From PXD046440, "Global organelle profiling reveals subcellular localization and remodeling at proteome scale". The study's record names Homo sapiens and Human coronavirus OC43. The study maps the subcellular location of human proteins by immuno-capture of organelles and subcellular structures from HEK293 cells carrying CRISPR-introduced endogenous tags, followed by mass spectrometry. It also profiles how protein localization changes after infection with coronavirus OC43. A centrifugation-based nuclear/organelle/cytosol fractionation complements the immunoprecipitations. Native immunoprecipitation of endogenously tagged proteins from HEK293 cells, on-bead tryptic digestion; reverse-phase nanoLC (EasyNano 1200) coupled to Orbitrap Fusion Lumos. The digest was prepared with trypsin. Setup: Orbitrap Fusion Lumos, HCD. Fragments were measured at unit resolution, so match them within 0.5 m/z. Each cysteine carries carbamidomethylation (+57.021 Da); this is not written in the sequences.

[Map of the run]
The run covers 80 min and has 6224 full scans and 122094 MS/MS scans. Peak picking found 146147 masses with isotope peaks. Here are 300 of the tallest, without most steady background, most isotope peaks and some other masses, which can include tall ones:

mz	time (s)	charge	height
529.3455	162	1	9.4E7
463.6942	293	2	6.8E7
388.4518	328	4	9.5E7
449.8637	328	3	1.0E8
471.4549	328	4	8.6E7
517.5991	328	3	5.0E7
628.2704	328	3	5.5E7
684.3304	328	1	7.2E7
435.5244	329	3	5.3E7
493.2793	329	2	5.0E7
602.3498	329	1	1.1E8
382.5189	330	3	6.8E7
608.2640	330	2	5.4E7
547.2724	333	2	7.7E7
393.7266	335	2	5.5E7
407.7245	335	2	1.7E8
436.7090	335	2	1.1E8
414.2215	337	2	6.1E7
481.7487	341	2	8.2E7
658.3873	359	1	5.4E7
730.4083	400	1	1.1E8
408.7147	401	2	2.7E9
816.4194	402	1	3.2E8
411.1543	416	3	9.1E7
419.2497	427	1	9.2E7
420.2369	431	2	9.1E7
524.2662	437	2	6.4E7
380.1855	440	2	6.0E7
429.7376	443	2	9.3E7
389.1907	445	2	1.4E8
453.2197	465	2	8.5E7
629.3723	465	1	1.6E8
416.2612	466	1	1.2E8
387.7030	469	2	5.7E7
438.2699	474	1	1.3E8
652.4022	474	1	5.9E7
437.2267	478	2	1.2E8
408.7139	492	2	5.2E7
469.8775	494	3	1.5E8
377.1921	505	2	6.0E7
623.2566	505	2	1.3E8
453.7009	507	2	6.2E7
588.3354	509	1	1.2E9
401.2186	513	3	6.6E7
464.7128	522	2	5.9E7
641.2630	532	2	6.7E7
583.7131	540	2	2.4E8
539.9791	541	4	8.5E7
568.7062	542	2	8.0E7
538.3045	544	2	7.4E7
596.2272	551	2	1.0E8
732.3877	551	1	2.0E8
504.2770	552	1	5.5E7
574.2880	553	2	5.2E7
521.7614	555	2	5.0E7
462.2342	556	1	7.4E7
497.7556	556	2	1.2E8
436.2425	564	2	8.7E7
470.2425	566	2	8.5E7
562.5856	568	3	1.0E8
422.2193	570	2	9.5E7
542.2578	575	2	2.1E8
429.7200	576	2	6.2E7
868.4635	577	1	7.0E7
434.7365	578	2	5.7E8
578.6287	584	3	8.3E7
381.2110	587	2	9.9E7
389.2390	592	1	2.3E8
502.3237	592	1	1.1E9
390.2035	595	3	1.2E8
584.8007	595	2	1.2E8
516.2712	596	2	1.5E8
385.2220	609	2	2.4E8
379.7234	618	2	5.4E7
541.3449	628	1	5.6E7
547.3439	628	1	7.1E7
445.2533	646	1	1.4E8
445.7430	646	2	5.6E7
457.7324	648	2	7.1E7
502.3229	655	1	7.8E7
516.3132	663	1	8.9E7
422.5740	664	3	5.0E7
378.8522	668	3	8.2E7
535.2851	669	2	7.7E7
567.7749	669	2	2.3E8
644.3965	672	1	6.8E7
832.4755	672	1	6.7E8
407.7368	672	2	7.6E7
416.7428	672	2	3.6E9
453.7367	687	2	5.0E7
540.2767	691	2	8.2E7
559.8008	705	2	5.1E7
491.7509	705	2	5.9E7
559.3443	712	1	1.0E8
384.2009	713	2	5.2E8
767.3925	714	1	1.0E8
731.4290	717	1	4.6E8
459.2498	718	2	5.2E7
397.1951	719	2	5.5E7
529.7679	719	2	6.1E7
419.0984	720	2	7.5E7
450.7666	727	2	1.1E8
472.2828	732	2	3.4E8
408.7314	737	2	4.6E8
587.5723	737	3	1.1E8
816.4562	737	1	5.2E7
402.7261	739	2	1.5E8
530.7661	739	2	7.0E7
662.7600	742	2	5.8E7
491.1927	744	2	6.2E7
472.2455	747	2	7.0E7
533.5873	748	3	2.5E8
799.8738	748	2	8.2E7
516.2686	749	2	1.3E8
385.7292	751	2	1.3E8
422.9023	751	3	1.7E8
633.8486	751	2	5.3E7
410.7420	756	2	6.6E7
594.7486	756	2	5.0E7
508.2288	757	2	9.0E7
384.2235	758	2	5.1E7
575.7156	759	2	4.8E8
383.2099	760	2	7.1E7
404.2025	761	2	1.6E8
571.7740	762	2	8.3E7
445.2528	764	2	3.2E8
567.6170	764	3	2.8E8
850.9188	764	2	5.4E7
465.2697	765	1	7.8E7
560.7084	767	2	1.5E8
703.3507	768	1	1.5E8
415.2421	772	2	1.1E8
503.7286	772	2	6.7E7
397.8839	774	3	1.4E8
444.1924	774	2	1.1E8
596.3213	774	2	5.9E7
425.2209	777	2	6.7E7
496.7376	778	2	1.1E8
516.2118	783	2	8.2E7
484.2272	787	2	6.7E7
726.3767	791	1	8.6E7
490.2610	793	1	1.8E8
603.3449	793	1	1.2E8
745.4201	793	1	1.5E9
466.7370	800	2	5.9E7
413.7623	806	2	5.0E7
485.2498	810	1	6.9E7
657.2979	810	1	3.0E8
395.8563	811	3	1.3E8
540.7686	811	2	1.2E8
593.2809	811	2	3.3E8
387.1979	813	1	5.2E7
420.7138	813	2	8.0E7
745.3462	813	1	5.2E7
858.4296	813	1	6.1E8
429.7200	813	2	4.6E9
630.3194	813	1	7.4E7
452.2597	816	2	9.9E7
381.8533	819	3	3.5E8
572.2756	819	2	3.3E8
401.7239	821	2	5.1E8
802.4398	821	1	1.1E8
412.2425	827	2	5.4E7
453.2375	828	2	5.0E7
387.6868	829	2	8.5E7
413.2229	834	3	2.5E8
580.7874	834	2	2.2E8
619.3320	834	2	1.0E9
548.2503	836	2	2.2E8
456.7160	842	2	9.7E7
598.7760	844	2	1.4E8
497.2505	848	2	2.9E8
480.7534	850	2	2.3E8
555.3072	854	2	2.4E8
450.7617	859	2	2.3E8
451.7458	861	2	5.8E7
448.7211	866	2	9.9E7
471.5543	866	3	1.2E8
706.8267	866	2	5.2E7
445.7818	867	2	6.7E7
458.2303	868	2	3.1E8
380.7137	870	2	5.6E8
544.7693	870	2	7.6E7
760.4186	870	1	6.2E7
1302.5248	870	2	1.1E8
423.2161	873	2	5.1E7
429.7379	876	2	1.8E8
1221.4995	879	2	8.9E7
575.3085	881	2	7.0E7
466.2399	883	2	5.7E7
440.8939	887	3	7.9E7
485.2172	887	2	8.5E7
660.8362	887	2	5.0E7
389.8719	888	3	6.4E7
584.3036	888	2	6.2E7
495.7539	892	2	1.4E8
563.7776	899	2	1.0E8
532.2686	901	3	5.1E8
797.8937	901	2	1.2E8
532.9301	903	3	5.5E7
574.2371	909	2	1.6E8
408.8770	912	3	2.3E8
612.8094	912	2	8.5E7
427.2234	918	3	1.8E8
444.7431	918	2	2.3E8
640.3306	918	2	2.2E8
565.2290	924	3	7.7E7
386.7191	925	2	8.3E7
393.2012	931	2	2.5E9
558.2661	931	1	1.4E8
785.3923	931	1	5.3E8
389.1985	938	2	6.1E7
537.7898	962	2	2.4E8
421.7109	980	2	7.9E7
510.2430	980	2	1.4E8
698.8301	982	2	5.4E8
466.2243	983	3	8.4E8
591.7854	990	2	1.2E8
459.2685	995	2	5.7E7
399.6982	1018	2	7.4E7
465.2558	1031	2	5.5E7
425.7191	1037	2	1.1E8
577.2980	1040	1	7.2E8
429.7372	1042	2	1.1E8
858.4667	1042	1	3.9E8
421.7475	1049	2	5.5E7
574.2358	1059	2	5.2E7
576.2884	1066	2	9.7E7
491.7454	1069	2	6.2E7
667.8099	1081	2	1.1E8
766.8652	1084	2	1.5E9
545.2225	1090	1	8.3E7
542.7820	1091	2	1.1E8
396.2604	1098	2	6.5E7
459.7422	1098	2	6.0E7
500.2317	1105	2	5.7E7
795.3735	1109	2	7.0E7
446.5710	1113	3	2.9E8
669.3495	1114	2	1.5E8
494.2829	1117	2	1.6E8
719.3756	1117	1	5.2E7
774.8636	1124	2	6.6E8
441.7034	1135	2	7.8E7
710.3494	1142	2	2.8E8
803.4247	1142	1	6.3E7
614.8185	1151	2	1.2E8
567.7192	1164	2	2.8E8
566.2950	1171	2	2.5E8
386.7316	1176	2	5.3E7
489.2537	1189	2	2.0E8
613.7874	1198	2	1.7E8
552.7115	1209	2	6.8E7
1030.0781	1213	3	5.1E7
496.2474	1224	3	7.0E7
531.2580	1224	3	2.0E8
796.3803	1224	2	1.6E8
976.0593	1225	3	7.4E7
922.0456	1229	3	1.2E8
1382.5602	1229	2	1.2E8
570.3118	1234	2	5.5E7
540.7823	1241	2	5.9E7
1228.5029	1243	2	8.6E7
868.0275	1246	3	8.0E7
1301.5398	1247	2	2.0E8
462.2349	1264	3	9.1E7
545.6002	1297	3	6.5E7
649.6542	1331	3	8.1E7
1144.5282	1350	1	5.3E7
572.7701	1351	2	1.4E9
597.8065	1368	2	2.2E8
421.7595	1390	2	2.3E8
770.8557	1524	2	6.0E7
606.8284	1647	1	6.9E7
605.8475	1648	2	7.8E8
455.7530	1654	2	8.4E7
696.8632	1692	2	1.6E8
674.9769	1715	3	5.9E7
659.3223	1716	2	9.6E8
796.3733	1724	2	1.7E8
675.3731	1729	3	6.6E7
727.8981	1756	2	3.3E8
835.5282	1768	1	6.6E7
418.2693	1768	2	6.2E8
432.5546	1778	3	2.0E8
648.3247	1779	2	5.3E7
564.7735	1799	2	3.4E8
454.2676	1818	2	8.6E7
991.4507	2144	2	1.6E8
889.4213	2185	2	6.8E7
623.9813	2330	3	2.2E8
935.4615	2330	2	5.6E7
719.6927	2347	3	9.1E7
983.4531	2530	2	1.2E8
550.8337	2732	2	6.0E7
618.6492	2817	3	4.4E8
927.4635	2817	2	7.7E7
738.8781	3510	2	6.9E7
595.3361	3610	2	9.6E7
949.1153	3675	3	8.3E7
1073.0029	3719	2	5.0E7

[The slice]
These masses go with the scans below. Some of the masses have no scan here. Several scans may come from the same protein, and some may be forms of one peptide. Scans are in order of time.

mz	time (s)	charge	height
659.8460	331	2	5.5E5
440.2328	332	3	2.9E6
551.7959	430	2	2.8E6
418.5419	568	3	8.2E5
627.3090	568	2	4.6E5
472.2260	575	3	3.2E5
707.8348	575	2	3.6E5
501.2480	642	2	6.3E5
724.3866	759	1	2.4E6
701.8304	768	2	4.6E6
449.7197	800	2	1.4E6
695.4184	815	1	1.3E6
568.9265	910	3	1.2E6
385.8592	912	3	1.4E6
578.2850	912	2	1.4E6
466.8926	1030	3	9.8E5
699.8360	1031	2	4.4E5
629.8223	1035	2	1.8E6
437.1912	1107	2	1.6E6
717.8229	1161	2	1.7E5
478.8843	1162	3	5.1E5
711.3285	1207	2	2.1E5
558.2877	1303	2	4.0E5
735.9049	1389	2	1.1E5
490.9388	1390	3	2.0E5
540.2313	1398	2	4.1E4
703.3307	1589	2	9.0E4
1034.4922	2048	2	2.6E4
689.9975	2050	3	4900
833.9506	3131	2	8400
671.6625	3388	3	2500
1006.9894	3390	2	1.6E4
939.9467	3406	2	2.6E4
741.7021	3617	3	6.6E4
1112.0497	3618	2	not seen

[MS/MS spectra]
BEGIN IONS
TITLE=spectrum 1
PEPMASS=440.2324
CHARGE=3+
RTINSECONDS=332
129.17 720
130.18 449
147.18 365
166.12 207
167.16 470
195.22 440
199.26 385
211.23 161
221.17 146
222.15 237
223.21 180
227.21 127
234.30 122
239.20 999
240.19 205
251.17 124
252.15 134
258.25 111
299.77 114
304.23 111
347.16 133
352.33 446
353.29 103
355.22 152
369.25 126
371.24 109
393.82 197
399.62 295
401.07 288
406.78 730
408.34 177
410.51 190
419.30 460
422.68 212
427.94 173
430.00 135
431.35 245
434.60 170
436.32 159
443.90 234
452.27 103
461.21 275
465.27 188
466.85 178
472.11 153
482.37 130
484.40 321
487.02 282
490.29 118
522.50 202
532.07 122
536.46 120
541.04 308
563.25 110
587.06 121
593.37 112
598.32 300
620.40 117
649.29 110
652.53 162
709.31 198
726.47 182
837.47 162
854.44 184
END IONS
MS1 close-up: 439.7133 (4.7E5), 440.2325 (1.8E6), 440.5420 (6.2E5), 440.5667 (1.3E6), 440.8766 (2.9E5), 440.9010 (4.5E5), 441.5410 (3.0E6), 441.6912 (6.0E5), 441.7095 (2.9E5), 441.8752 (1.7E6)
Assigned peaks: 147.18: y1; 347.16: y3; 461.21: y4; 598.32: y5; 299.77: y5++; 726.47: y6; 854.44: y7; 427.94: y7++; 484.40: y8++; 541.04: y9++; 406.78: y10+++; 239.20: b2; 352.33: b3; 465.27: b4; 593.37: b5; 430.00: b7++; 487.02: b8++; 522.50: b9++; 587.06: b10++; 129.17: y1-H2O; 258.25: y2-H2O; 221.17: b2-H2O; 434.60: prec-H2O+++; 353.29: b3 13C
Proposed peptides:
1. THLLQQHNAEK (prob. 0.99)
Source protein: Centrosomal protein of 112 kDa (CEP112, Q8N8E3)

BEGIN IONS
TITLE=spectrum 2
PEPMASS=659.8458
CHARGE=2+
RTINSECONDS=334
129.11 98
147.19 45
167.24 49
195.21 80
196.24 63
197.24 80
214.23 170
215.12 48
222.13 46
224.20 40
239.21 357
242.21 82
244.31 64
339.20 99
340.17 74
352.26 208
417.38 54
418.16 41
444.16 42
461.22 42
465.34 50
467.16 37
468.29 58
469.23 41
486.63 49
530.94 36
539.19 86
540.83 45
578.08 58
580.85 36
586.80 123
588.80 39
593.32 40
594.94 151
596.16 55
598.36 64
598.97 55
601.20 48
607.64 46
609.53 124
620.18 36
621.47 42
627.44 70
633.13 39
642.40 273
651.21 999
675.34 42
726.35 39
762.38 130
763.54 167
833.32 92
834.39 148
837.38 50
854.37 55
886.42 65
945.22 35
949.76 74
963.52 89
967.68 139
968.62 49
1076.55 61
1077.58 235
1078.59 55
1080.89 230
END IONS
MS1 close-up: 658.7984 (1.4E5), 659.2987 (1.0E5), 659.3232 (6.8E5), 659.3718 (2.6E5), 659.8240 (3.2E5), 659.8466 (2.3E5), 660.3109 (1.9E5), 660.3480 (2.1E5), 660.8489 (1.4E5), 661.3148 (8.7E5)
Same neutral mass as scan 1, in a different charge state and at about the same time. Recurring here: scan 1's b2, b3, b4, b5, y1, y4, y5 and y6.
Assigned peaks: 147.19: y1; 461.22: y4; 598.36: y5; 726.35: y6; 967.68: y8; 1080.89: y9; 609.53: y10++; 239.21: b2; 352.26: b3; 465.34: b4; 593.32: b5; 129.11: y1-H2O; 651.21: prec-H2O++; 968.62: y8 13C
Proposed peptides:
1. THLLQQHNAEK (prob. 0.99)
Source protein: Centrosomal protein of 112 kDa (CEP112, Q8N8E3)

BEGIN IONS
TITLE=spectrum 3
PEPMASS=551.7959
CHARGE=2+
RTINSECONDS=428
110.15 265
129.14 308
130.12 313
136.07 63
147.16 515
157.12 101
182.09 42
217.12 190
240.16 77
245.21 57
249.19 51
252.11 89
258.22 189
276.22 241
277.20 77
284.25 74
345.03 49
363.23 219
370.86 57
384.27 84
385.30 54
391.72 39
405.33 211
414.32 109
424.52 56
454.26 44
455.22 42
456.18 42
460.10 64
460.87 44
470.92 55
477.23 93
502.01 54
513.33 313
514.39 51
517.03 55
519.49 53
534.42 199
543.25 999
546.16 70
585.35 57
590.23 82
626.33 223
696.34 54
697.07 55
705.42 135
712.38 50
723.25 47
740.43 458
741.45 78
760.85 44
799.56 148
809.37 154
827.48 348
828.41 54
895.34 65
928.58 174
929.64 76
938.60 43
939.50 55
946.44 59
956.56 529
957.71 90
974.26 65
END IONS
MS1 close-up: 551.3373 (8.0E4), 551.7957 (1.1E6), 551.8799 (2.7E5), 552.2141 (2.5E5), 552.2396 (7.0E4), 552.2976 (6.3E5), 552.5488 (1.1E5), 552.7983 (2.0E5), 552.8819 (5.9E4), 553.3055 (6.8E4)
Assigned peaks: 147.16: y1; 276.22: y2; 363.23: y3; 477.23: y4; 590.23: y5; 946.44: y8; 384.27: b3; 513.33: b4; 626.33: b5; 740.43: b6; 827.48: b7; 414.32: b7++; 956.56: b8; 130.12: y1-NH3; 258.22: y2-H2O; 809.37: b7-H2O; 938.60: b8-H2O; 939.50: b8-NH3; 129.14: a1 or y1-H2O; 928.58: y8-H2O or a8; 543.25: prec-H2O++; 514.39: b4 13C; 741.45: b6 13C; 828.41: b7 13C; 957.71: b8 13C
Proposed peptides:
1. RQVELNSEK (prob. 0.99)
Source protein: Centrosomal protein of 112 kDa (CEP112, Q8N8E3)

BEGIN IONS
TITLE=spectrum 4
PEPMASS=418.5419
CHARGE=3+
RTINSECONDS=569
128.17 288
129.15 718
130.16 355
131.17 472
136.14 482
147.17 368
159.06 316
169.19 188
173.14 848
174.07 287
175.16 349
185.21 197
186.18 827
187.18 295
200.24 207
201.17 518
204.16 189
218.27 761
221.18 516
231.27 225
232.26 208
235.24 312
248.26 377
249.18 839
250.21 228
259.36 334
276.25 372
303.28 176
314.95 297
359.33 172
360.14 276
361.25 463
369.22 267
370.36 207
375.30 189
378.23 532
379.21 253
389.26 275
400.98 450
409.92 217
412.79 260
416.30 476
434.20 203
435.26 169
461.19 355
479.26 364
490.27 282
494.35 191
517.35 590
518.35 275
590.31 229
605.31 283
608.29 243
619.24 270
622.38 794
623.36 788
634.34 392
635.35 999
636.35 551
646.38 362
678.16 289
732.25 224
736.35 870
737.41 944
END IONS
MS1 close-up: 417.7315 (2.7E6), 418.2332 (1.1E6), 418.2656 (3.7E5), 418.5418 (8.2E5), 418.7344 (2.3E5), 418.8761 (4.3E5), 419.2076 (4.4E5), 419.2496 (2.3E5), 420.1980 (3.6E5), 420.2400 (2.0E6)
Assigned peaks: 147.17: y1; 303.28: y2; 416.30: y3; 517.35: y4; 646.38: y5; 249.18: b2; 378.23: b3; 479.26: b4; 608.29: b5; 737.41: b6; 369.22: b6++; 129.15: y1-H2O; 461.19: b4-H2O; 590.31: b5-H2O; 221.18: a2; 259.36: y6+++ or y4++; 360.14: b3-H2O or b6-H2O++; 412.79: prec-H2O+++; 518.35: y4 13C
Proposed peptides:
1. (pyro)-QHETEETIRK (prob. 0.99)
Source protein: Centrosomal protein of 112 kDa (CEP112, Q8N8E3)

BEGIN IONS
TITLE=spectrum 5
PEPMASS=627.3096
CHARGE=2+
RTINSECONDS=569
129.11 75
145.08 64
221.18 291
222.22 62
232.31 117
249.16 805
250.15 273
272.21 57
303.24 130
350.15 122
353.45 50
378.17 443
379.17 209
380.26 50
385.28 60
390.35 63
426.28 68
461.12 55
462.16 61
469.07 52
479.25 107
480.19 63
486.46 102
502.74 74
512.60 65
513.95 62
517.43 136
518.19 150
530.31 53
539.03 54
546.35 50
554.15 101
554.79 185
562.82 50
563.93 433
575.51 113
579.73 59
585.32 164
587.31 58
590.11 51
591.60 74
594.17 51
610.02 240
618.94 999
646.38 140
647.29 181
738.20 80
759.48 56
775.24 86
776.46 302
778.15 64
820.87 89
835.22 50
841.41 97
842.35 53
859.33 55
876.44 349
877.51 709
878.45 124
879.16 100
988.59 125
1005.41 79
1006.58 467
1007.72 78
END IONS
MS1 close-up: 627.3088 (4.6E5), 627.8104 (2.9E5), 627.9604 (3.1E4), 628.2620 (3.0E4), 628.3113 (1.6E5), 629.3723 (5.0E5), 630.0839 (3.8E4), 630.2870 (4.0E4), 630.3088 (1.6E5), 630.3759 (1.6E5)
The same neutral mass as scan 4, at another charge and at about the same time. The peaks in common include scan 4's b2, b3, b4, y2, y4 and y5.
Assigned peaks: 303.24: y2; 517.43: y4; 646.38: y5; 876.44: y7; 249.16: b2; 378.17: b3; 479.25: b4; 129.11: y1-H2O; 988.59: y8-NH3; 461.12: b4-H2O; 462.16: b4-NH3; 221.18: a2; 350.15: a3
Proposed peptides:
1. (pyro)-QHETEETIRK (prob. 0.99)
Source protein: Centrosomal protein of 112 kDa (CEP112, Q8N8E3)

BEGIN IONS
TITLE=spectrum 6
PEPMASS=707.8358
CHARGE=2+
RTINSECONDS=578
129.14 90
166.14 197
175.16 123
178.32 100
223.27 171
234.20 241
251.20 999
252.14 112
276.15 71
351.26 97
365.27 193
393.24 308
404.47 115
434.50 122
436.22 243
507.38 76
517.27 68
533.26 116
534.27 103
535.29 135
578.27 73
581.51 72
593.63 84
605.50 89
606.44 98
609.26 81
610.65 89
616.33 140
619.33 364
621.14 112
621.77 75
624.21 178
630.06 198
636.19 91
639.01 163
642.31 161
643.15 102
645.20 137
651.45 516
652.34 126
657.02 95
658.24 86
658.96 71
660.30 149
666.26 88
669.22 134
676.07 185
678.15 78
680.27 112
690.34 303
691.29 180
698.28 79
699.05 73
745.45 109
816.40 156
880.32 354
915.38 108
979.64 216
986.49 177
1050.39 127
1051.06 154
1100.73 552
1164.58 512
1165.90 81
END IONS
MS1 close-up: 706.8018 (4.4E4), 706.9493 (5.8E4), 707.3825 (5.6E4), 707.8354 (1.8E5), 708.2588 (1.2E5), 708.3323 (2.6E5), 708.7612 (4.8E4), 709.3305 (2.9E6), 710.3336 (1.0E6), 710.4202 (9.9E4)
Assigned peaks: 276.15: y2; 533.26: y4; 680.27: y5; 880.32: y7; 1050.39: y9; 1164.58: y10; 651.45: y11++; 251.20: b2; 365.27: b3; 436.22: b4; 535.29: b5; 606.44: b6; 129.14: y1-H2O; 517.27: b5-H2O; 223.27: a2; 507.38: a5; 578.27: a6
Proposed peptides:
1. LHNAVAEM(ox)EQEK (prob. 0.99)
Source protein: Centrosomal protein of 112 kDa (CEP112, Q8N8E3)

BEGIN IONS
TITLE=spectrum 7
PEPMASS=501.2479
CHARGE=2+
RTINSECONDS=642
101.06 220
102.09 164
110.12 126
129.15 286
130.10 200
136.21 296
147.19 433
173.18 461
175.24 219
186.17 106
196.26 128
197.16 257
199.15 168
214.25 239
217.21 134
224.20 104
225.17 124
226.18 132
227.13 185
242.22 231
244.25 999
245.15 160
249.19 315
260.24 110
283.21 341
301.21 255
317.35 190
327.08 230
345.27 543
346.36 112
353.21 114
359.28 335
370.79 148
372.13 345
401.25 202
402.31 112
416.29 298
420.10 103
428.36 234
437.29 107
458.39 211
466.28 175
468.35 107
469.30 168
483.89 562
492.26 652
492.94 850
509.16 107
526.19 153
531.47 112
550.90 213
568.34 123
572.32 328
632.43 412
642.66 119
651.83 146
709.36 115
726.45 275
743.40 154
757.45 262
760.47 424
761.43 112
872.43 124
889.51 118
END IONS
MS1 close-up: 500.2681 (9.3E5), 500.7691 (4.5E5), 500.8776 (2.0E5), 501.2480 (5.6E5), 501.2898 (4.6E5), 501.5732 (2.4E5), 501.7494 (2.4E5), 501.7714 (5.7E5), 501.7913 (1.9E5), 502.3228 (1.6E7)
Assigned peaks: 147.19: y1; 244.25: y2; 345.27: y3; 458.39: y4; 572.32: y5; 757.45: y7; 872.43: y8; 245.15: b2; 129.15: y1-H2O; 226.18: y2-H2O; 227.13: b2-H2O; 526.19: b5-H2O; 217.21: a2; 492.26: prec-H2O++
Proposed peptides:
1. EDGQNITPK (prob. 0.99)
Source protein: Centrosomal protein of 112 kDa (CEP112, Q8N8E3)

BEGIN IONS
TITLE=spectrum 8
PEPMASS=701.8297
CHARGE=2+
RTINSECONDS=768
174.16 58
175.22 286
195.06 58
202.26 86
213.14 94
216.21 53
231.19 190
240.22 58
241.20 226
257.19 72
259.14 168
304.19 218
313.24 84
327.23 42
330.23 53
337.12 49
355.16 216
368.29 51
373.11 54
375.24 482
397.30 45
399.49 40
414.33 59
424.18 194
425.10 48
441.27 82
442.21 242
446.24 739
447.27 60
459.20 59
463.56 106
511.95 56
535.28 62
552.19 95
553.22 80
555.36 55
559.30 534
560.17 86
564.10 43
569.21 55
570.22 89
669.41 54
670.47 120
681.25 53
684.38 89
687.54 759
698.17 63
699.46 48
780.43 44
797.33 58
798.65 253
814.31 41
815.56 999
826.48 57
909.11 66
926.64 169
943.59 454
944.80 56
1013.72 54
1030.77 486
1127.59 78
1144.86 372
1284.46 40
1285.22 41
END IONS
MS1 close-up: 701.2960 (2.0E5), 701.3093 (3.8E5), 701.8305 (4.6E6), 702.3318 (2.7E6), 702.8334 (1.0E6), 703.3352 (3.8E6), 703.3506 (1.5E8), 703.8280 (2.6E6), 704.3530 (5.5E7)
Assigned peaks: 175.22: y1; 304.19: y2; 375.24: y3; 446.24: y4; 559.30: y5; 687.54: y6; 815.56: y7; 943.59: y8; 1030.77: y9; 1144.86: y10; 259.14: b2; 373.11: b3; 669.41: y6-H2O; 670.47: y6-NH3; 926.64: y8-NH3; 463.56: y8-H2O++; 1013.72: y9-NH3; 1127.59: y10-NH3; 241.20: b2-H2O; 355.16: b3-H2O; 442.21: b4-H2O; 570.22: b5-H2O; 699.46: b6-NH3; 826.48: b7-H2O; 231.19: a2; 447.27: y4 13C; 560.17: y5 13C
Proposed peptides:
1. EENSQQQLAAER (prob. 0.99)
Source protein: Centrosomal protein of 112 kDa (CEP112, Q8N8E3)

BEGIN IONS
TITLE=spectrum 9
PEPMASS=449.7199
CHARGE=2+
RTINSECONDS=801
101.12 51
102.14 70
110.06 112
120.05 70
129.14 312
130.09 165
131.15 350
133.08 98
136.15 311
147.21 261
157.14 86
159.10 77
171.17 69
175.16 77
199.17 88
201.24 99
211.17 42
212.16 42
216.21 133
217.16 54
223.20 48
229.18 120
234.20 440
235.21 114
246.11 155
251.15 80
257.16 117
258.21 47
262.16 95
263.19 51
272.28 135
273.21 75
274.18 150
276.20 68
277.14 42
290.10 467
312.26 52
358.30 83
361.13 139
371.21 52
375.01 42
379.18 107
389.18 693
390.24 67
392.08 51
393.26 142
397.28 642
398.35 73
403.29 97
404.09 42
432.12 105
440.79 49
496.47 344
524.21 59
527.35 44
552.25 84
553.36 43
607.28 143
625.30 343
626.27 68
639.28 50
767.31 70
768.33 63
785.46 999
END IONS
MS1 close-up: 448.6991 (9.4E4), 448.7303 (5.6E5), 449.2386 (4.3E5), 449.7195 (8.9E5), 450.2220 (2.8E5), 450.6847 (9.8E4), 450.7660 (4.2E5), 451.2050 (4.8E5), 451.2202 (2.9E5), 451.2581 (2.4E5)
Assigned peaks: 147.21: y1; 234.20: y2; 397.28: y3; 496.47: y4; 625.30: y5; 785.46: y6; 393.26: y6++; 274.18: b2; 403.29: b3; 129.14: y1-H2O; 216.21: y2-H2O; 379.18: y3-H2O; 767.31: y6-H2O; 257.16: b2-NH3; 246.11: a2; 440.79: prec-H2O++; 136.15: Imm-Y; 398.35: y3 13C; 626.27: y5 13C
Proposed peptides:
1. ICEVYSK (prob. 0.99)
Source protein: Centrosomal protein of 112 kDa (CEP112, Q8N8E3)

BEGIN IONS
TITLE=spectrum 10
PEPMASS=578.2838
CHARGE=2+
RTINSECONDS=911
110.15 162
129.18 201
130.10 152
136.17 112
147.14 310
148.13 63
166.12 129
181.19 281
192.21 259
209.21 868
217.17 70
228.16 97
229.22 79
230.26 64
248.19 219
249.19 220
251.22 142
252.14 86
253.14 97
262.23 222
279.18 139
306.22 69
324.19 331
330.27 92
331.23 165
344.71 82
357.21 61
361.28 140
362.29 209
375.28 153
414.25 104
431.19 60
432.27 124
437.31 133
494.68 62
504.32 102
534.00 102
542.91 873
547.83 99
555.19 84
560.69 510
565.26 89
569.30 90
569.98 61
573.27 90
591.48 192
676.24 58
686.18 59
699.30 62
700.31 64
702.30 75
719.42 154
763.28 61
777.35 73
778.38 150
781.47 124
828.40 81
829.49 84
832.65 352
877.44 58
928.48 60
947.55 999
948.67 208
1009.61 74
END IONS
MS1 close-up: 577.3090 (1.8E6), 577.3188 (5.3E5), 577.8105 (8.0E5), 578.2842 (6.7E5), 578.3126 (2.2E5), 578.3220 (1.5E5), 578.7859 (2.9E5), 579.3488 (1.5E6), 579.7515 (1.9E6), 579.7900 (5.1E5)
Assigned peaks: 147.14: y1; 262.23: y2; 375.28: y3; 504.32: y4; 591.48: y5; 719.42: y6; 832.65: y7; 947.55: y8; 542.91: y9++; 209.21: b2; 324.19: b3; 437.31: b4; 565.26: b5; 781.47: b7; 1009.61: b9; 129.18: y1-H2O; 357.21: y3-H2O; 702.30: y6-NH3; 306.22: b3-H2O; 763.28: b7-H2O; 877.44: b8-NH3; 181.19: a2; 569.30: prec-H2O++; 110.15: Imm-H; 948.67: y8 13C
Proposed peptides:
1. AHDLQSELDK (prob. 0.99)
Source protein: Centrosomal protein of 112 kDa (CEP112, Q8N8E3)

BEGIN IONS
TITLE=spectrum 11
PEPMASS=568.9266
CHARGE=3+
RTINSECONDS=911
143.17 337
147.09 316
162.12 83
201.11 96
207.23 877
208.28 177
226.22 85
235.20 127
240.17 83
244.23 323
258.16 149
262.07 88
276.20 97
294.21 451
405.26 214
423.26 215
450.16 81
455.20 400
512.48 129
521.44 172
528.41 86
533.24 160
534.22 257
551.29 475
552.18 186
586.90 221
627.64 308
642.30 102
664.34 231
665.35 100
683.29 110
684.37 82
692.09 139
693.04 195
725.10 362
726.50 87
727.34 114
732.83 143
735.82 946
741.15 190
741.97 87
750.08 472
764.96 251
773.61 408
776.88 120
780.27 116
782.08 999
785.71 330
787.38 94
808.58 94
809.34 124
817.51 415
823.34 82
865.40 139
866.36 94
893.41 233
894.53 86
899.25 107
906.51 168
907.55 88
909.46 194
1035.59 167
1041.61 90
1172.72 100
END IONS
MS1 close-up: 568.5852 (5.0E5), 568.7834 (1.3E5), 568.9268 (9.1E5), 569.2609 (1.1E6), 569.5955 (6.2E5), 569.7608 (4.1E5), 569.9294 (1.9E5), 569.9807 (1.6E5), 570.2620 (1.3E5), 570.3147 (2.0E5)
Assigned peaks: 147.09: y1; 294.21: y2; 423.26: y3; 551.29: y4; 664.34: y5; 906.51: y7; 1035.59: y8; 1172.72: y9; 586.90: y9++; 725.10: y11++; 782.08: y12++; 817.51: y13++; 143.17: b2; 533.24: b5; 521.44: b9++; 405.26: y3-H2O; 534.22: y4-NH3; 808.58: y13-H2O++; 276.20: y2-H2O or y4++; 552.18: y4 13C; 665.35: y5 13C; 907.55: y7 13C
Proposed peptides:
1. AANM(ox)EHENQIQEFK (prob. 0.99)
Source protein: Centrosomal protein of 112 kDa (CEP112, Q8N8E3)

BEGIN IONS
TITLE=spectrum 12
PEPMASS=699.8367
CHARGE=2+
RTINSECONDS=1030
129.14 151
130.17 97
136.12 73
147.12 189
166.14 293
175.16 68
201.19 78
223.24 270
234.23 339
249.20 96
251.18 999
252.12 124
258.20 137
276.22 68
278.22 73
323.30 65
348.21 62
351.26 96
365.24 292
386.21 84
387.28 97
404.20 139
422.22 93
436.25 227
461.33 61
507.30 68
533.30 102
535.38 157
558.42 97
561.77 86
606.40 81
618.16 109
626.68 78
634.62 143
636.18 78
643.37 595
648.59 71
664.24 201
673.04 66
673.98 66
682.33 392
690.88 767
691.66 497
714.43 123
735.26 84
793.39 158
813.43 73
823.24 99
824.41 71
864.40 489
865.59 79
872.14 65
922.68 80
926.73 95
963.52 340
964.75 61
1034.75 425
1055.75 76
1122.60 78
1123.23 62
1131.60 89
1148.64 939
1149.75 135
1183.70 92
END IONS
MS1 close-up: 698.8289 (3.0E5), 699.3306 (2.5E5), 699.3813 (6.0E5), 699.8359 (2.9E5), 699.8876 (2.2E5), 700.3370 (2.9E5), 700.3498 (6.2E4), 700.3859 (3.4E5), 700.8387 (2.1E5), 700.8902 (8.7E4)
Against scan 6, this peptide measures about 16.00 Da lighter. The peaks in common include that scan's b2, b3, b4, b5, b6, y2 and y4. Shifted by that mass, divided by the ion's charge: that scan's y5 to 664.24, y7 to 864.40, y9 to 1034.75, y10 to 1148.64, y11++ to 643.37.
Assigned peaks: 147.12: y1; 276.22: y2; 404.20: y3; 533.30: y4; 664.24: y5; 793.39: y6; 864.40: y7; 963.52: y8; 1034.75: y9; 1148.64: y10; 643.37: y11++; 251.18: b2; 365.24: b3; 436.25: b4; 535.38: b5; 606.40: b6; 129.14: y1-H2O; 258.20: y2-H2O; 386.21: y3-H2O; 387.28: y3-NH3; 1131.60: y10-NH3; 348.21: b3-NH3; 223.24: a2; 507.30: a5; 690.88: prec-H2O++; 865.59: y7 13C; 1149.75: y10 13C
Proposed peptides:
1. LHNAVAEMEQEK (prob. 0.99)
Source protein: Centrosomal protein of 112 kDa (CEP112, Q8N8E3)

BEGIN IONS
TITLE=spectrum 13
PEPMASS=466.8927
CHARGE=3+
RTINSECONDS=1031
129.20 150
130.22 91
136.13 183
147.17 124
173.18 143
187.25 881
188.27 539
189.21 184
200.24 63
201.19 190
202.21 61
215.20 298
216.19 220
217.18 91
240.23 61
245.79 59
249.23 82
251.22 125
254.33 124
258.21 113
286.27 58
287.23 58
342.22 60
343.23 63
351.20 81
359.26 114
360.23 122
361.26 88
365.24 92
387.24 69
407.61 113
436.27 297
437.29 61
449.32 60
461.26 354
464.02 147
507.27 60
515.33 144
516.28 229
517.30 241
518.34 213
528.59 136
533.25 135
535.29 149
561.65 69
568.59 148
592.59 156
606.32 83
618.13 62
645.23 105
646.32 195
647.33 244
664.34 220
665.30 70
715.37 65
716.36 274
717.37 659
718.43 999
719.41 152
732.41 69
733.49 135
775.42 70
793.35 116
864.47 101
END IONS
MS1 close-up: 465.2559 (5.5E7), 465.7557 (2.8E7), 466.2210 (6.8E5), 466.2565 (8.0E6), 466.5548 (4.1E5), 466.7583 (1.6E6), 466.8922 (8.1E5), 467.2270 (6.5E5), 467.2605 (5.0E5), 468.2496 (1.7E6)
The same neutral mass as scan 12, in a different charge state and at about the same time. The peaks in common include that scan's b4, b5, b6, y1, y4, y5, y6 and y7.
Assigned peaks: 147.17: y1; 533.25: y4; 664.34: y5; 793.35: y6; 864.47: y7; 251.22: b2; 365.24: b3; 436.27: b4; 535.29: b5; 606.32: b6; 129.20: y1-H2O; 387.24: y3-NH3; 515.33: y4-H2O; 516.28: y4-NH3; 646.32: y5-H2O; 647.33: y5-NH3; 775.42: y6-H2O; 517.30: b5-H2O; 717.37: b7-H2O; 461.26: prec-H2O+++; 437.29: b4 13C; 665.30: y5 13C
Proposed peptides:
1. LHNAVAEMEQEK (prob. 0.99)
Source protein: Centrosomal protein of 112 kDa (CEP112, Q8N8E3)

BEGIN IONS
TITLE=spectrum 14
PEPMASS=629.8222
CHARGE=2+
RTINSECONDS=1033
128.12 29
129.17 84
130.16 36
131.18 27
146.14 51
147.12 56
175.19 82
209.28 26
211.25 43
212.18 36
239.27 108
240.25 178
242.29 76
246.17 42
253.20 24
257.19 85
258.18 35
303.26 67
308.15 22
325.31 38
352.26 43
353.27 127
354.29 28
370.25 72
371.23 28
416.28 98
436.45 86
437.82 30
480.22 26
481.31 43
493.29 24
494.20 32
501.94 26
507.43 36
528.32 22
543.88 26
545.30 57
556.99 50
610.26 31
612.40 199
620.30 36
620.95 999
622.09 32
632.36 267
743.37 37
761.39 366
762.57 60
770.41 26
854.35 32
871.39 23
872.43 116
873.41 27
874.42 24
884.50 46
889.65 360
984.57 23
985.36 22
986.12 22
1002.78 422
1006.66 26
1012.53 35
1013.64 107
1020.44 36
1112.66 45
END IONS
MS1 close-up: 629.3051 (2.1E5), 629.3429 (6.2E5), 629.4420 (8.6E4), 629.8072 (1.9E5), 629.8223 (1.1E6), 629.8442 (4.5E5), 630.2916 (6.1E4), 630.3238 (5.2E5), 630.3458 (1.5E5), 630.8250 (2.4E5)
Assigned peaks: 175.19: y1; 303.26: y2; 416.28: y3; 545.30: y4; 632.36: y5; 761.39: y6; 889.65: y7; 1002.78: y8; 501.94: y8++; 257.19: b2; 370.25: b3; 528.32: y4-NH3; 743.37: y6-H2O; 871.39: y7-H2O; 872.43: y7-NH3; 436.45: y7-H2O++; 984.57: y8-H2O; 1112.66: y9-H2O; 239.27: b2-H2O; 240.25: b2-NH3; 352.26: b3-H2O; 353.27: b3-NH3; 480.22: b4-H2O; 481.31: b4-NH3; 610.26: b5-NH3; 620.95: prec-H2O++; 354.29: b3-NH3 13C; 762.57: y6 13C; 873.41: y7-NH3 13C
Proposed peptides:
1. QQLQESELQR (prob. 0.99)
Source protein: Centrosomal protein of 112 kDa (CEP112, Q8N8E3)

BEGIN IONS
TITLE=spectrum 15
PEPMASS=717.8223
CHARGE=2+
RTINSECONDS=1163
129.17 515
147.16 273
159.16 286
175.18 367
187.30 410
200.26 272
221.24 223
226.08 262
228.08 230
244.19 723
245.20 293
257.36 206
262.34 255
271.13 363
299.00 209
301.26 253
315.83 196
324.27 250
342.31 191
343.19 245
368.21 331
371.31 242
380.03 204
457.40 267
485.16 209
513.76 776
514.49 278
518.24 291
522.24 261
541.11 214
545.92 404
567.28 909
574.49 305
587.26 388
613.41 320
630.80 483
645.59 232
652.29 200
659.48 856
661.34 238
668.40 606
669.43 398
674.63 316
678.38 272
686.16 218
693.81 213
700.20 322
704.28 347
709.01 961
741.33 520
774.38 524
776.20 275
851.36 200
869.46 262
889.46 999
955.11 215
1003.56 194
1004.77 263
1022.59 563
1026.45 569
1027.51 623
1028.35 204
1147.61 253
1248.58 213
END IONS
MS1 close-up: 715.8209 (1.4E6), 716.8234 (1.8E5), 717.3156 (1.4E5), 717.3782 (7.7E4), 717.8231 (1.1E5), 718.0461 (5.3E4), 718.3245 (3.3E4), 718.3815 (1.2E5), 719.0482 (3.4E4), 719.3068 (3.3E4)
Assigned peaks: 522.24: y4; 659.48: y5; 774.38: y6; 889.46: y7; 1026.45: y8; 513.76: y8++; 674.63: y11++; 661.34: b6; 776.20: b7; 457.40: b8++; 147.16: a2; 518.24: a5; 175.18: y1 or b2; 244.19: b3-H2O or y2-H2O; 262.34: y2 or b3; 587.26: y9++ or b10++; 630.80: y10++ or b11++; 709.01: prec-H2O++
Proposed peptides:
1. SSSFHDDHFLSR (prob. 0.99)
Source protein: Centrosomal protein of 112 kDa (CEP112, Q8N8E3)

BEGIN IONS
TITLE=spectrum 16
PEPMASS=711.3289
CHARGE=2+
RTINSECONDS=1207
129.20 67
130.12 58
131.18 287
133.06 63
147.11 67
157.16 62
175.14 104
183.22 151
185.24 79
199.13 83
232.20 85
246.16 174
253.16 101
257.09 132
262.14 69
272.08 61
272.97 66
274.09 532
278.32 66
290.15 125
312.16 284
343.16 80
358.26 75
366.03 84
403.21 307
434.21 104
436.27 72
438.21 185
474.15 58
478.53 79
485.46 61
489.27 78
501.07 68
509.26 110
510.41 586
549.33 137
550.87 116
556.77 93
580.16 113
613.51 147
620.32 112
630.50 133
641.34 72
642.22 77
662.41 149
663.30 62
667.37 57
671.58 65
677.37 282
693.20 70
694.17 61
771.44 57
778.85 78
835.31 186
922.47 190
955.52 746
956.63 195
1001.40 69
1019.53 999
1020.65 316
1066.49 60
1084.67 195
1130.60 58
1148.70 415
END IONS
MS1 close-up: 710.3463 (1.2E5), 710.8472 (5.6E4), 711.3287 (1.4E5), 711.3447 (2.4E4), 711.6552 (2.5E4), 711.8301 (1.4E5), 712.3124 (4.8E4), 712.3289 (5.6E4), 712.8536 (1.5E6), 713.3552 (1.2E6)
Assigned peaks: 175.14: y1; 232.20: y2; 549.33: y5; 620.32: y6; 677.37: y7; 835.31: y9; 922.47: y10; 1019.53: y11; 510.41: y11++; 1148.70: y12; 274.09: b2; 403.21: b3; 157.16: y1-H2O; 1130.60: y12-H2O; 257.09: b2-NH3; 246.16: a2; 1020.65: y11 13C
Proposed peptides:
1. LCEPSGTGAGIM(ox)GR (prob. 0.99)
Source protein: Centrosomal protein of 112 kDa (CEP112, Q8N8E3)

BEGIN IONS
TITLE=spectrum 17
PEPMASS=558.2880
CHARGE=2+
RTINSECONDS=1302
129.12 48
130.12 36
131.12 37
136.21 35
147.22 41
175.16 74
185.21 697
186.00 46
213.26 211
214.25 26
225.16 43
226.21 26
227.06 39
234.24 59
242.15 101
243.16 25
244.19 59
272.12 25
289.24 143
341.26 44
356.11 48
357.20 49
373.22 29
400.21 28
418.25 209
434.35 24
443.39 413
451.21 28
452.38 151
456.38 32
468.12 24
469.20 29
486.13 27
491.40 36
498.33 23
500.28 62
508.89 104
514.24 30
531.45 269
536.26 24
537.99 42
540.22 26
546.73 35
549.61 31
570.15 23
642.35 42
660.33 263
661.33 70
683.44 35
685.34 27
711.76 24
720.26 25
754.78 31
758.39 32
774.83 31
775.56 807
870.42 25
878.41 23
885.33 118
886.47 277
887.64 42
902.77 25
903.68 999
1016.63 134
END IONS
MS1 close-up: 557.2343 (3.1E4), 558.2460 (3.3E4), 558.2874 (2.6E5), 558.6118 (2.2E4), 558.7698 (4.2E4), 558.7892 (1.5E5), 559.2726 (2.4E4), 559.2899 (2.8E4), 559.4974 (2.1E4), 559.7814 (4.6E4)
Assigned peaks: 175.16: y1; 289.24: y2; 418.25: y3; 531.45: y4; 660.33: y5; 775.56: y6; 903.68: y7; 452.38: y7++; 1016.63: y8; 508.89: y8++; 213.26: b2; 341.26: b3; 456.38: b4; 400.21: y3-H2O; 642.35: y5-H2O; 758.39: y6-NH3; 886.47: y7-NH3; 443.39: y7-H2O++; 185.21: a2; 661.33: y5 13C; 887.64: y7-NH3 13C
Proposed peptides:
1. VLQDELENR (prob. 0.99)
Source protein: Centrosomal protein of 112 kDa (CEP112, Q8N8E3)

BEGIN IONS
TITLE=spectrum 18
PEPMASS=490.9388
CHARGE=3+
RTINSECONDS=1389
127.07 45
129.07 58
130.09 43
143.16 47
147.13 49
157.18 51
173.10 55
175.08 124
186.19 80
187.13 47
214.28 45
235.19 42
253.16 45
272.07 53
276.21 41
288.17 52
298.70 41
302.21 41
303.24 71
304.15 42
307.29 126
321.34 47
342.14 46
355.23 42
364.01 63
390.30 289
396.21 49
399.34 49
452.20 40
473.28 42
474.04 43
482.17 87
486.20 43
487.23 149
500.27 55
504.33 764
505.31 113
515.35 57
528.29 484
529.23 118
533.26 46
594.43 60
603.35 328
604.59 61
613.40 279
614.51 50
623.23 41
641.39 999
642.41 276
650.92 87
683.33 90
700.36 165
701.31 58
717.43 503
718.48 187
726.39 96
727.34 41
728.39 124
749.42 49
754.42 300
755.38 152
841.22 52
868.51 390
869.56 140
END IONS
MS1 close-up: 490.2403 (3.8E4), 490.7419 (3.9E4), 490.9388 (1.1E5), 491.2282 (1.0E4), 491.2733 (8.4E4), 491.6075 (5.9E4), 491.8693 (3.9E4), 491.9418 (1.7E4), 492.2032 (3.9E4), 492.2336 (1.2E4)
Assigned peaks: 175.08: y1; 303.24: y2; 390.30: y3; 504.33: y4; 603.35: y5; 302.21: y5++; 717.43: y6; 399.34: b3; 528.29: b4; 641.39: b5; 754.42: b6; 868.51: b7; 487.23: y4-NH3; 700.36: y6-NH3; 613.40: a5; 505.31: y4 13C; 529.23: b4 13C; 642.41: b5 13C; 701.31: y6-NH3 13C; 718.48: y6 13C; 755.38: b6 13C; 869.56: b7 13C
Proposed peptides:
1. LREELINVNSQR (prob. 0.99)
Source protein: Centrosomal protein of 112 kDa (CEP112, Q8N8E3)

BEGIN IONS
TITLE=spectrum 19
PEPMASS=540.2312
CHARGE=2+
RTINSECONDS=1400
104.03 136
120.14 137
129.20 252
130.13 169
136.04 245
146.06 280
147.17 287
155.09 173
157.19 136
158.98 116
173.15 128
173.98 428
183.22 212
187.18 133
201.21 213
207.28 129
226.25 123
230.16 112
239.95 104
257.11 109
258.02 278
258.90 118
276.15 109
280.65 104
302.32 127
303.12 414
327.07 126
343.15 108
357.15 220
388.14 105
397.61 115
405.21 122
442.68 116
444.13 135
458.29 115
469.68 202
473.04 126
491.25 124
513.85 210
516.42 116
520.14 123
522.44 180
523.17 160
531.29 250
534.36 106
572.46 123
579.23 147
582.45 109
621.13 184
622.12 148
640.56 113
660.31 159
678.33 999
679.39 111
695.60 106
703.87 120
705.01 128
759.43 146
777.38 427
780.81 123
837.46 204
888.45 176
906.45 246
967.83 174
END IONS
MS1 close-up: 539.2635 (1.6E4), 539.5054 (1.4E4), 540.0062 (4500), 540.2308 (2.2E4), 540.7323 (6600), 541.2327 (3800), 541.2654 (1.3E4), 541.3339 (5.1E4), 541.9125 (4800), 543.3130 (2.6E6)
Assigned peaks: 147.17: y1; 276.15: y2; 405.21: y3; 534.36: y4; 678.33: y6; 777.38: y7; 906.45: y8; 173.98: b1; 303.12: b2; 660.31: y6-H2O; 888.45: y8-H2O; 146.06: a1; 531.29: prec-H2O++; 104.03: Imm-M; 679.39: y6 13C
Proposed peptides:
1. (ac)-MEVGSEEEK (prob. 0.99)
Source protein: Centrosomal protein of 112 kDa (CEP112, Q8N8E3)

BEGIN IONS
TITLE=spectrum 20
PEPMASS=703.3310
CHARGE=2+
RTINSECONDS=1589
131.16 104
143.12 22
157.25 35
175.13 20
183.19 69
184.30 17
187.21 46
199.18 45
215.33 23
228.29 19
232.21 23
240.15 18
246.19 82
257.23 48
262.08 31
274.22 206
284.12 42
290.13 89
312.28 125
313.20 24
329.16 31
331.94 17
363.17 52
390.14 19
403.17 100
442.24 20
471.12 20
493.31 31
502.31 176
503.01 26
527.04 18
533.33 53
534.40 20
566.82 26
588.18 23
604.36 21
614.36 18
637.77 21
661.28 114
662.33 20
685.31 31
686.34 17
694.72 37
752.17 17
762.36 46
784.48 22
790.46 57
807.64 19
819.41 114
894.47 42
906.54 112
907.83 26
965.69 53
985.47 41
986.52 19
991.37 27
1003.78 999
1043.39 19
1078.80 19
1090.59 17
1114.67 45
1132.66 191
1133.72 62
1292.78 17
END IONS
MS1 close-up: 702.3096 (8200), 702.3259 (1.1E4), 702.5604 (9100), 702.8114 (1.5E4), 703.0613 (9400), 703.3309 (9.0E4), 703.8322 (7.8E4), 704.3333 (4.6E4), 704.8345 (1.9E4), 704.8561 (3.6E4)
Relative to scan 16, the neutral mass is about 16.00 Da lighter. Shared peaks include scan 16's b2, b3, y1 and y2. Moved by the same mass: scan 16's y5 to 533.33, y6 to 604.36, y7 to 661.28, y9 to 819.41, y10 to 906.54.
Assigned peaks: 175.13: y1; 232.21: y2; 363.17: y3; 533.33: y5; 604.36: y6; 661.28: y7; 762.36: y8; 819.41: y9; 906.54: y10; 1003.78: y11; 502.31: y11++; 1132.66: y12; 566.82: y12++; 274.22: b2; 403.17: b3; 157.25: y1-H2O; 985.47: y11-H2O; 1114.67: y12-H2O; 784.48: b8-H2O; 246.19: a2; 534.40: y5 13C; 662.33: y7 13C; 1133.72: y12 13C
Proposed peptides:
1. LCEPSGTGAGIMGR (prob. 0.99)
Source protein: Centrosomal protein of 112 kDa (CEP112, Q8N8E3)

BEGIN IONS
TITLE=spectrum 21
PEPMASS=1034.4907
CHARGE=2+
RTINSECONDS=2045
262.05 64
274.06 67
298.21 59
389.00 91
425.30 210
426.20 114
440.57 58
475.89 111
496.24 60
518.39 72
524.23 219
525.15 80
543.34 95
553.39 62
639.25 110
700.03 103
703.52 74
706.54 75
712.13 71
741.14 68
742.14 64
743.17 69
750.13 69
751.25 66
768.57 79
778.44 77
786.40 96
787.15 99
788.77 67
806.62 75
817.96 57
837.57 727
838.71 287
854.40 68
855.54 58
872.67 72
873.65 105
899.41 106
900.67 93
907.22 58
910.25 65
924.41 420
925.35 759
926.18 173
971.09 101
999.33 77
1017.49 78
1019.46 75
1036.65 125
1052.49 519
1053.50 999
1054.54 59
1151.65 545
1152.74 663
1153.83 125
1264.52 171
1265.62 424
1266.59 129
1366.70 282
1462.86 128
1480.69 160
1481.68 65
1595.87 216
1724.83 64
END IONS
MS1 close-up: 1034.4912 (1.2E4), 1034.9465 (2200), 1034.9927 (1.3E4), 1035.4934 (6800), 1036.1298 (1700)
Assigned peaks: 262.05: y2; 425.30: y3; 524.23: y4; 639.25: y5; 837.57: y7; 924.41: y8; 1052.49: y9; 1151.65: y10; 1264.52: y11; 925.35: y17-H2O++; 786.40: b8-H2O; 787.15: b8-NH3; 899.41: b9-H2O; 999.33: b10-NH3; 525.15: y4 13C; 838.71: y7 13C
Proposed peptides:
1. LSSGEDNTLVQSPTDVYSR (prob. 0.99)
Source protein: Centrosomal protein of 112 kDa (CEP112, Q8N8E3)

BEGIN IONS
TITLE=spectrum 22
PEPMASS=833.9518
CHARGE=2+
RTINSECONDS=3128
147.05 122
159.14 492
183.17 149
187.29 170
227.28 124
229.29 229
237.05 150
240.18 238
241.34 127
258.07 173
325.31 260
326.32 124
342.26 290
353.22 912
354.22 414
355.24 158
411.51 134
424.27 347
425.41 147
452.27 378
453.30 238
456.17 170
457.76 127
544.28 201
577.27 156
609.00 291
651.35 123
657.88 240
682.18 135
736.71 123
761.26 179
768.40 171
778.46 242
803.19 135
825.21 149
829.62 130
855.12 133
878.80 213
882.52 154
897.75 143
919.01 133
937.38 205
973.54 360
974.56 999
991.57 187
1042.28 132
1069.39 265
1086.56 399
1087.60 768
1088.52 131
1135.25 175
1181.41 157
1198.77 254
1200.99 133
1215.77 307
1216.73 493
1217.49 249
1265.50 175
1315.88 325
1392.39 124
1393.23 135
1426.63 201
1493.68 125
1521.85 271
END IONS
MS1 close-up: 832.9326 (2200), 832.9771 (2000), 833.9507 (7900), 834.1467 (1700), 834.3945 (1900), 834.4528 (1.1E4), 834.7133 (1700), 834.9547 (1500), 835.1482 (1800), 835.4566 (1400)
Assigned peaks: 147.05: y1; 973.54: y8; 1086.56: y9; 1215.77: y10; 657.88: y11++; 778.46: y13++; 240.18: b2; 353.22: b3; 452.27: b4; 325.31: a3; 424.27: a4; 825.21: prec-H2O++
Proposed peptides:
1. (pyro)-QQLVELGLLREEEK (prob. 0.99)
Source protein: Centrosomal protein of 112 kDa (CEP112, Q8N8E3)

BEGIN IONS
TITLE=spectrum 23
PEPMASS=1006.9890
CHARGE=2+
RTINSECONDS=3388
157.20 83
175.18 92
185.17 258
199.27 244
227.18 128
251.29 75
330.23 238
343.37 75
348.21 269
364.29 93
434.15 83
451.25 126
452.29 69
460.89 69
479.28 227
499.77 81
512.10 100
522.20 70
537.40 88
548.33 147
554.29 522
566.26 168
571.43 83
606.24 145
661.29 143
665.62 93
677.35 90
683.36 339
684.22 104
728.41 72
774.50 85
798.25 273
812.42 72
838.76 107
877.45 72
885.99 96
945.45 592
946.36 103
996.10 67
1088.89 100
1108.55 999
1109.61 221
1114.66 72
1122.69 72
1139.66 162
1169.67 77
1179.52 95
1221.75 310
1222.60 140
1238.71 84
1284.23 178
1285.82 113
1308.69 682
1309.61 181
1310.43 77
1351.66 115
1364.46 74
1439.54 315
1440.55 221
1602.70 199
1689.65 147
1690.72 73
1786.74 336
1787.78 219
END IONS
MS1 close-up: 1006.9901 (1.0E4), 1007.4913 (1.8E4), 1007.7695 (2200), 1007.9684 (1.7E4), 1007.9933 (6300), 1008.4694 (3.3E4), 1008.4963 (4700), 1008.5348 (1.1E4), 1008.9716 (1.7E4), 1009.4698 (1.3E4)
Assigned peaks: 175.18: y1; 343.37: y3; 554.29: y5; 683.36: y6; 798.25: y7; 945.45: y8; 1108.55: y9; 1221.75: y10; 1308.69: y11; 1439.54: y12; 1602.70: y13; 1689.65: y14; 1786.74: y15; 227.18: b2; 157.20: y1-H2O; 537.40: y5-NH3; 774.50: b7-H2O; 199.27: a2; 677.35: a6; 877.45: a8; 684.22: y6 13C; 946.36: y8 13C; 1109.61: y9 13C; 1222.60: y10 13C; 1309.61: y11 13C; 1440.55: y12 13C; 1690.72: y14 13C; 1787.78: y15 13C
Proposed peptides:
1. ILPSYMSIYFDEPNPAR (prob. 0.99)
Source protein: Centrosomal protein of 112 kDa (CEP112, Q8N8E3)

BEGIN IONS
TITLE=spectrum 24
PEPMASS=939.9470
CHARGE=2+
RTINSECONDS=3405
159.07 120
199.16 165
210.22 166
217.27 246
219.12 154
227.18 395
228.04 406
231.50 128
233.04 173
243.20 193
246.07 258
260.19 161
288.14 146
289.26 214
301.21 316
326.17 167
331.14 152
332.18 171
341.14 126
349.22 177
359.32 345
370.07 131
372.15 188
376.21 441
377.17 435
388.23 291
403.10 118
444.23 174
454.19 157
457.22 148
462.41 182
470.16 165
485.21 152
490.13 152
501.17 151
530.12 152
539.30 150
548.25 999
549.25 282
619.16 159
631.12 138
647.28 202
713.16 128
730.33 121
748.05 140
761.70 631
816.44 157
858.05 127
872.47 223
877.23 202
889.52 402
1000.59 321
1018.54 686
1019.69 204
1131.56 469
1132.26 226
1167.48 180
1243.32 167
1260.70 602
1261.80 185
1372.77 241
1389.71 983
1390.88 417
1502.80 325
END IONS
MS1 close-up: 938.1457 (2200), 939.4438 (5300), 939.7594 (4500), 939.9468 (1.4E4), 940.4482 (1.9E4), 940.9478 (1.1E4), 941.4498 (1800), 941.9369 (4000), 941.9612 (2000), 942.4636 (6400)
Assigned peaks: 260.19: y2; 388.23: y3; 548.25: y4; 647.28: y5; 889.52: y7; 1018.54: y8; 1131.56: y9; 1260.70: y10; 631.12: y10++; 1389.71: y11; 1502.80: y12; 159.07: b2; 246.07: b3; 490.13: b5; 243.20: y2-NH3; 872.47: y7-NH3; 228.04: b3-H2O; 730.33: b7-H2O; 349.22: a4; 549.25: y4 13C; 1019.69: y8 13C; 1261.80: y10 13C; 1390.88: y11 13C
Proposed peptides:
1. ASSMIEELEQNVCQLK (prob. 0.99)
Source protein: Centrosomal protein of 112 kDa (CEP112, Q8N8E3)

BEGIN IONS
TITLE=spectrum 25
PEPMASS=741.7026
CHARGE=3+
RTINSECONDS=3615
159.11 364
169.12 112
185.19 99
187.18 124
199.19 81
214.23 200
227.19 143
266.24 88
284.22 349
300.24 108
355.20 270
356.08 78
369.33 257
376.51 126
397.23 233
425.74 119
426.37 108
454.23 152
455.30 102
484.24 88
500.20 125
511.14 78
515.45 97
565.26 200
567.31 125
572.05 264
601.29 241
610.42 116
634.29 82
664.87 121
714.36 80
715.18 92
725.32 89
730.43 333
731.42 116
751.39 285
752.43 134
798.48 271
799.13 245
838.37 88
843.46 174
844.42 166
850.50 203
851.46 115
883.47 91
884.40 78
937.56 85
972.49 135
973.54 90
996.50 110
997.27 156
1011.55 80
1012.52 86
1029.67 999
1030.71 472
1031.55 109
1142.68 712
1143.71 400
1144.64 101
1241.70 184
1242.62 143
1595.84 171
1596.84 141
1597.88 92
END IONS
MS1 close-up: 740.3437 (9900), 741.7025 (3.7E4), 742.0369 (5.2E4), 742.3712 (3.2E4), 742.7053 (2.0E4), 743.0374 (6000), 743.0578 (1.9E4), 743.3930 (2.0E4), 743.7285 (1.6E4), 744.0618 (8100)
Assigned peaks: 284.22: y2; 500.20: y4; 601.29: y5; 730.43: y6; 843.46: y7; 972.49: y8; 1029.67: y9; 1142.68: y10; 572.05: y10++; 1241.70: y11; 714.36: y12++; 1595.84: y14; 798.48: y14++; 883.47: y16++; 996.50: y18++; 664.87: y18+++; 725.32: b8; 266.24: y2-H2O; 1011.55: y9-H2O; 1012.52: y9-NH3; 214.23: b3-H2O; 610.42: b7-H2O; 515.45: y9++ or b6; 159.11: Imm-W; 731.42: y6 13C; 973.54: y8 13C; 1030.71: y9 13C; 1143.71: y10 13C; 1242.62: y11 13C; 1596.84: y14 13C
Proposed peptides:
1. GSSPEGLPAWVLGELETSEHK (prob. 0.99)
Source protein: Centrosomal protein of 112 kDa (CEP112, Q8N8E3)

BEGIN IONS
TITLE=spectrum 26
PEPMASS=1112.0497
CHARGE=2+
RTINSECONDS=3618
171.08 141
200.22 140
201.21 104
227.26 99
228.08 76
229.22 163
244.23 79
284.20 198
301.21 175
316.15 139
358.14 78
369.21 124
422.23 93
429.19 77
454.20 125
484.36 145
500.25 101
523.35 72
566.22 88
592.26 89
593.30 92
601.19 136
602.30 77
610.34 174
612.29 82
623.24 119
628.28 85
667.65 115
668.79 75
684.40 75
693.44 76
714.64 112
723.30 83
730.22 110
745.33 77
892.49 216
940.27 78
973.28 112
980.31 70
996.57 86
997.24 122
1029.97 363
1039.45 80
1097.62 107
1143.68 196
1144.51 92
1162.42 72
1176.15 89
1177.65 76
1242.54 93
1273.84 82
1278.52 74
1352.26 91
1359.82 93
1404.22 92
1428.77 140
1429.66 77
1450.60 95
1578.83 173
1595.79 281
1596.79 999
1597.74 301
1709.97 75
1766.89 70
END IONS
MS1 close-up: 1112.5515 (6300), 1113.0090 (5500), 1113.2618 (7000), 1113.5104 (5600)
Same neutral mass as scan 25, in a different charge state and at about the same time. Shared peaks include scan 25's y2, y4, y5, y6, y12++, y14 and y18++.
Assigned peaks: 284.20: y2; 500.25: y4; 601.19: y5; 730.22: y6; 714.64: y12++; 1595.79: y14; 996.57: y18++; 628.28: b7; 1578.83: y14-NH3; 610.34: b7-H2O; 1177.65: b12-NH3; 1029.97: b20-H2O++; 301.21: a4
Proposed peptides:
1. GSSPEGLPAWVLGELETSEHK (prob. 0.90)
Source protein: Centrosomal protein of 112 kDa (CEP112, Q8N8E3)

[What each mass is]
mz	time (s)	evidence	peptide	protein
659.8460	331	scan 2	THLLQQHNAEK	CEP112
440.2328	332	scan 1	THLLQQHNAEK	CEP112
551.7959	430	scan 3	RQVELNSEK	CEP112
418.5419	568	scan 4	(pyro)-QHETEETIRK	CEP112
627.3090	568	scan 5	(pyro)-QHETEETIRK	CEP112
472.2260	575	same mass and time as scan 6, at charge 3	LHNAVAEM(ox)EQEK	CEP112
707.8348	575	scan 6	LHNAVAEM(ox)EQEK	CEP112
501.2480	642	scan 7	EDGQNITPK	CEP112
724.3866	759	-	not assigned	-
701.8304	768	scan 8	EENSQQQLAAER	CEP112
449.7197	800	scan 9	ICEVYSK	CEP112
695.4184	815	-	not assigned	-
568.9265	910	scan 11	AANM(ox)EHENQIQEFK	CEP112
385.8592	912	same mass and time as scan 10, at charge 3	AHDLQSELDK	CEP112
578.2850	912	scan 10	AHDLQSELDK	CEP112
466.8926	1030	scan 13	LHNAVAEMEQEK	CEP112
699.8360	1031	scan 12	LHNAVAEMEQEK	CEP112
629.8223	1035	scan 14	QQLQESELQR	CEP112
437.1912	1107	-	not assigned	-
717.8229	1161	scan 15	SSSFHDDHFLSR	CEP112
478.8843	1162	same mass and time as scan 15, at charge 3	SSSFHDDHFLSR	CEP112
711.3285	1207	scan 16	LCEPSGTGAGIM(ox)GR	CEP112
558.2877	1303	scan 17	VLQDELENR	CEP112
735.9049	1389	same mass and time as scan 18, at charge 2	LREELINVNSQR	CEP112
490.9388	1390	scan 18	LREELINVNSQR	CEP112
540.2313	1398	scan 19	(ac)-MEVGSEEEK	CEP112
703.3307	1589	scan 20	LCEPSGTGAGIMGR	CEP112
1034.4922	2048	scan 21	LSSGEDNTLVQSPTDVYSR	CEP112
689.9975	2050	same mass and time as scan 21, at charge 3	LSSGEDNTLVQSPTDVYSR	CEP112
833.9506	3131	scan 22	(pyro)-QQLVELGLLREEEK	CEP112
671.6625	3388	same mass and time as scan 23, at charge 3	ILPSYMSIYFDEPNPAR	CEP112
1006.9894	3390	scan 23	ILPSYMSIYFDEPNPAR	CEP112
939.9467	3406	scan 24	ASSMIEELEQNVCQLK	CEP112
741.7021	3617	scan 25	GSSPEGLPAWVLGELETSEHK	CEP112
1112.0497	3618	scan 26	GSSPEGLPAWVLGELETSEHK	CEP112

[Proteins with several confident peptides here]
- Scans 1, 2, 3, 4, 5, 6, 7, 8, 9, 10, 11, 12, 13, 14, 15, 16, 17, 18, 19, 20, 21, 22, 23, 24, 25 and 26: 20 peptides of Centrosomal protein of 112 kDa (CEP112, Q8N8E3). These scans cover residues 1-9, 47-60, 94-110, 113-133, 140-158, 178-193, 240-251, 305-314, 359-370, 502-527, 553-562, 608-616, 673-683, 703-716, 733-744, 746-759, 833-844 and 870-878 of its 955 residues.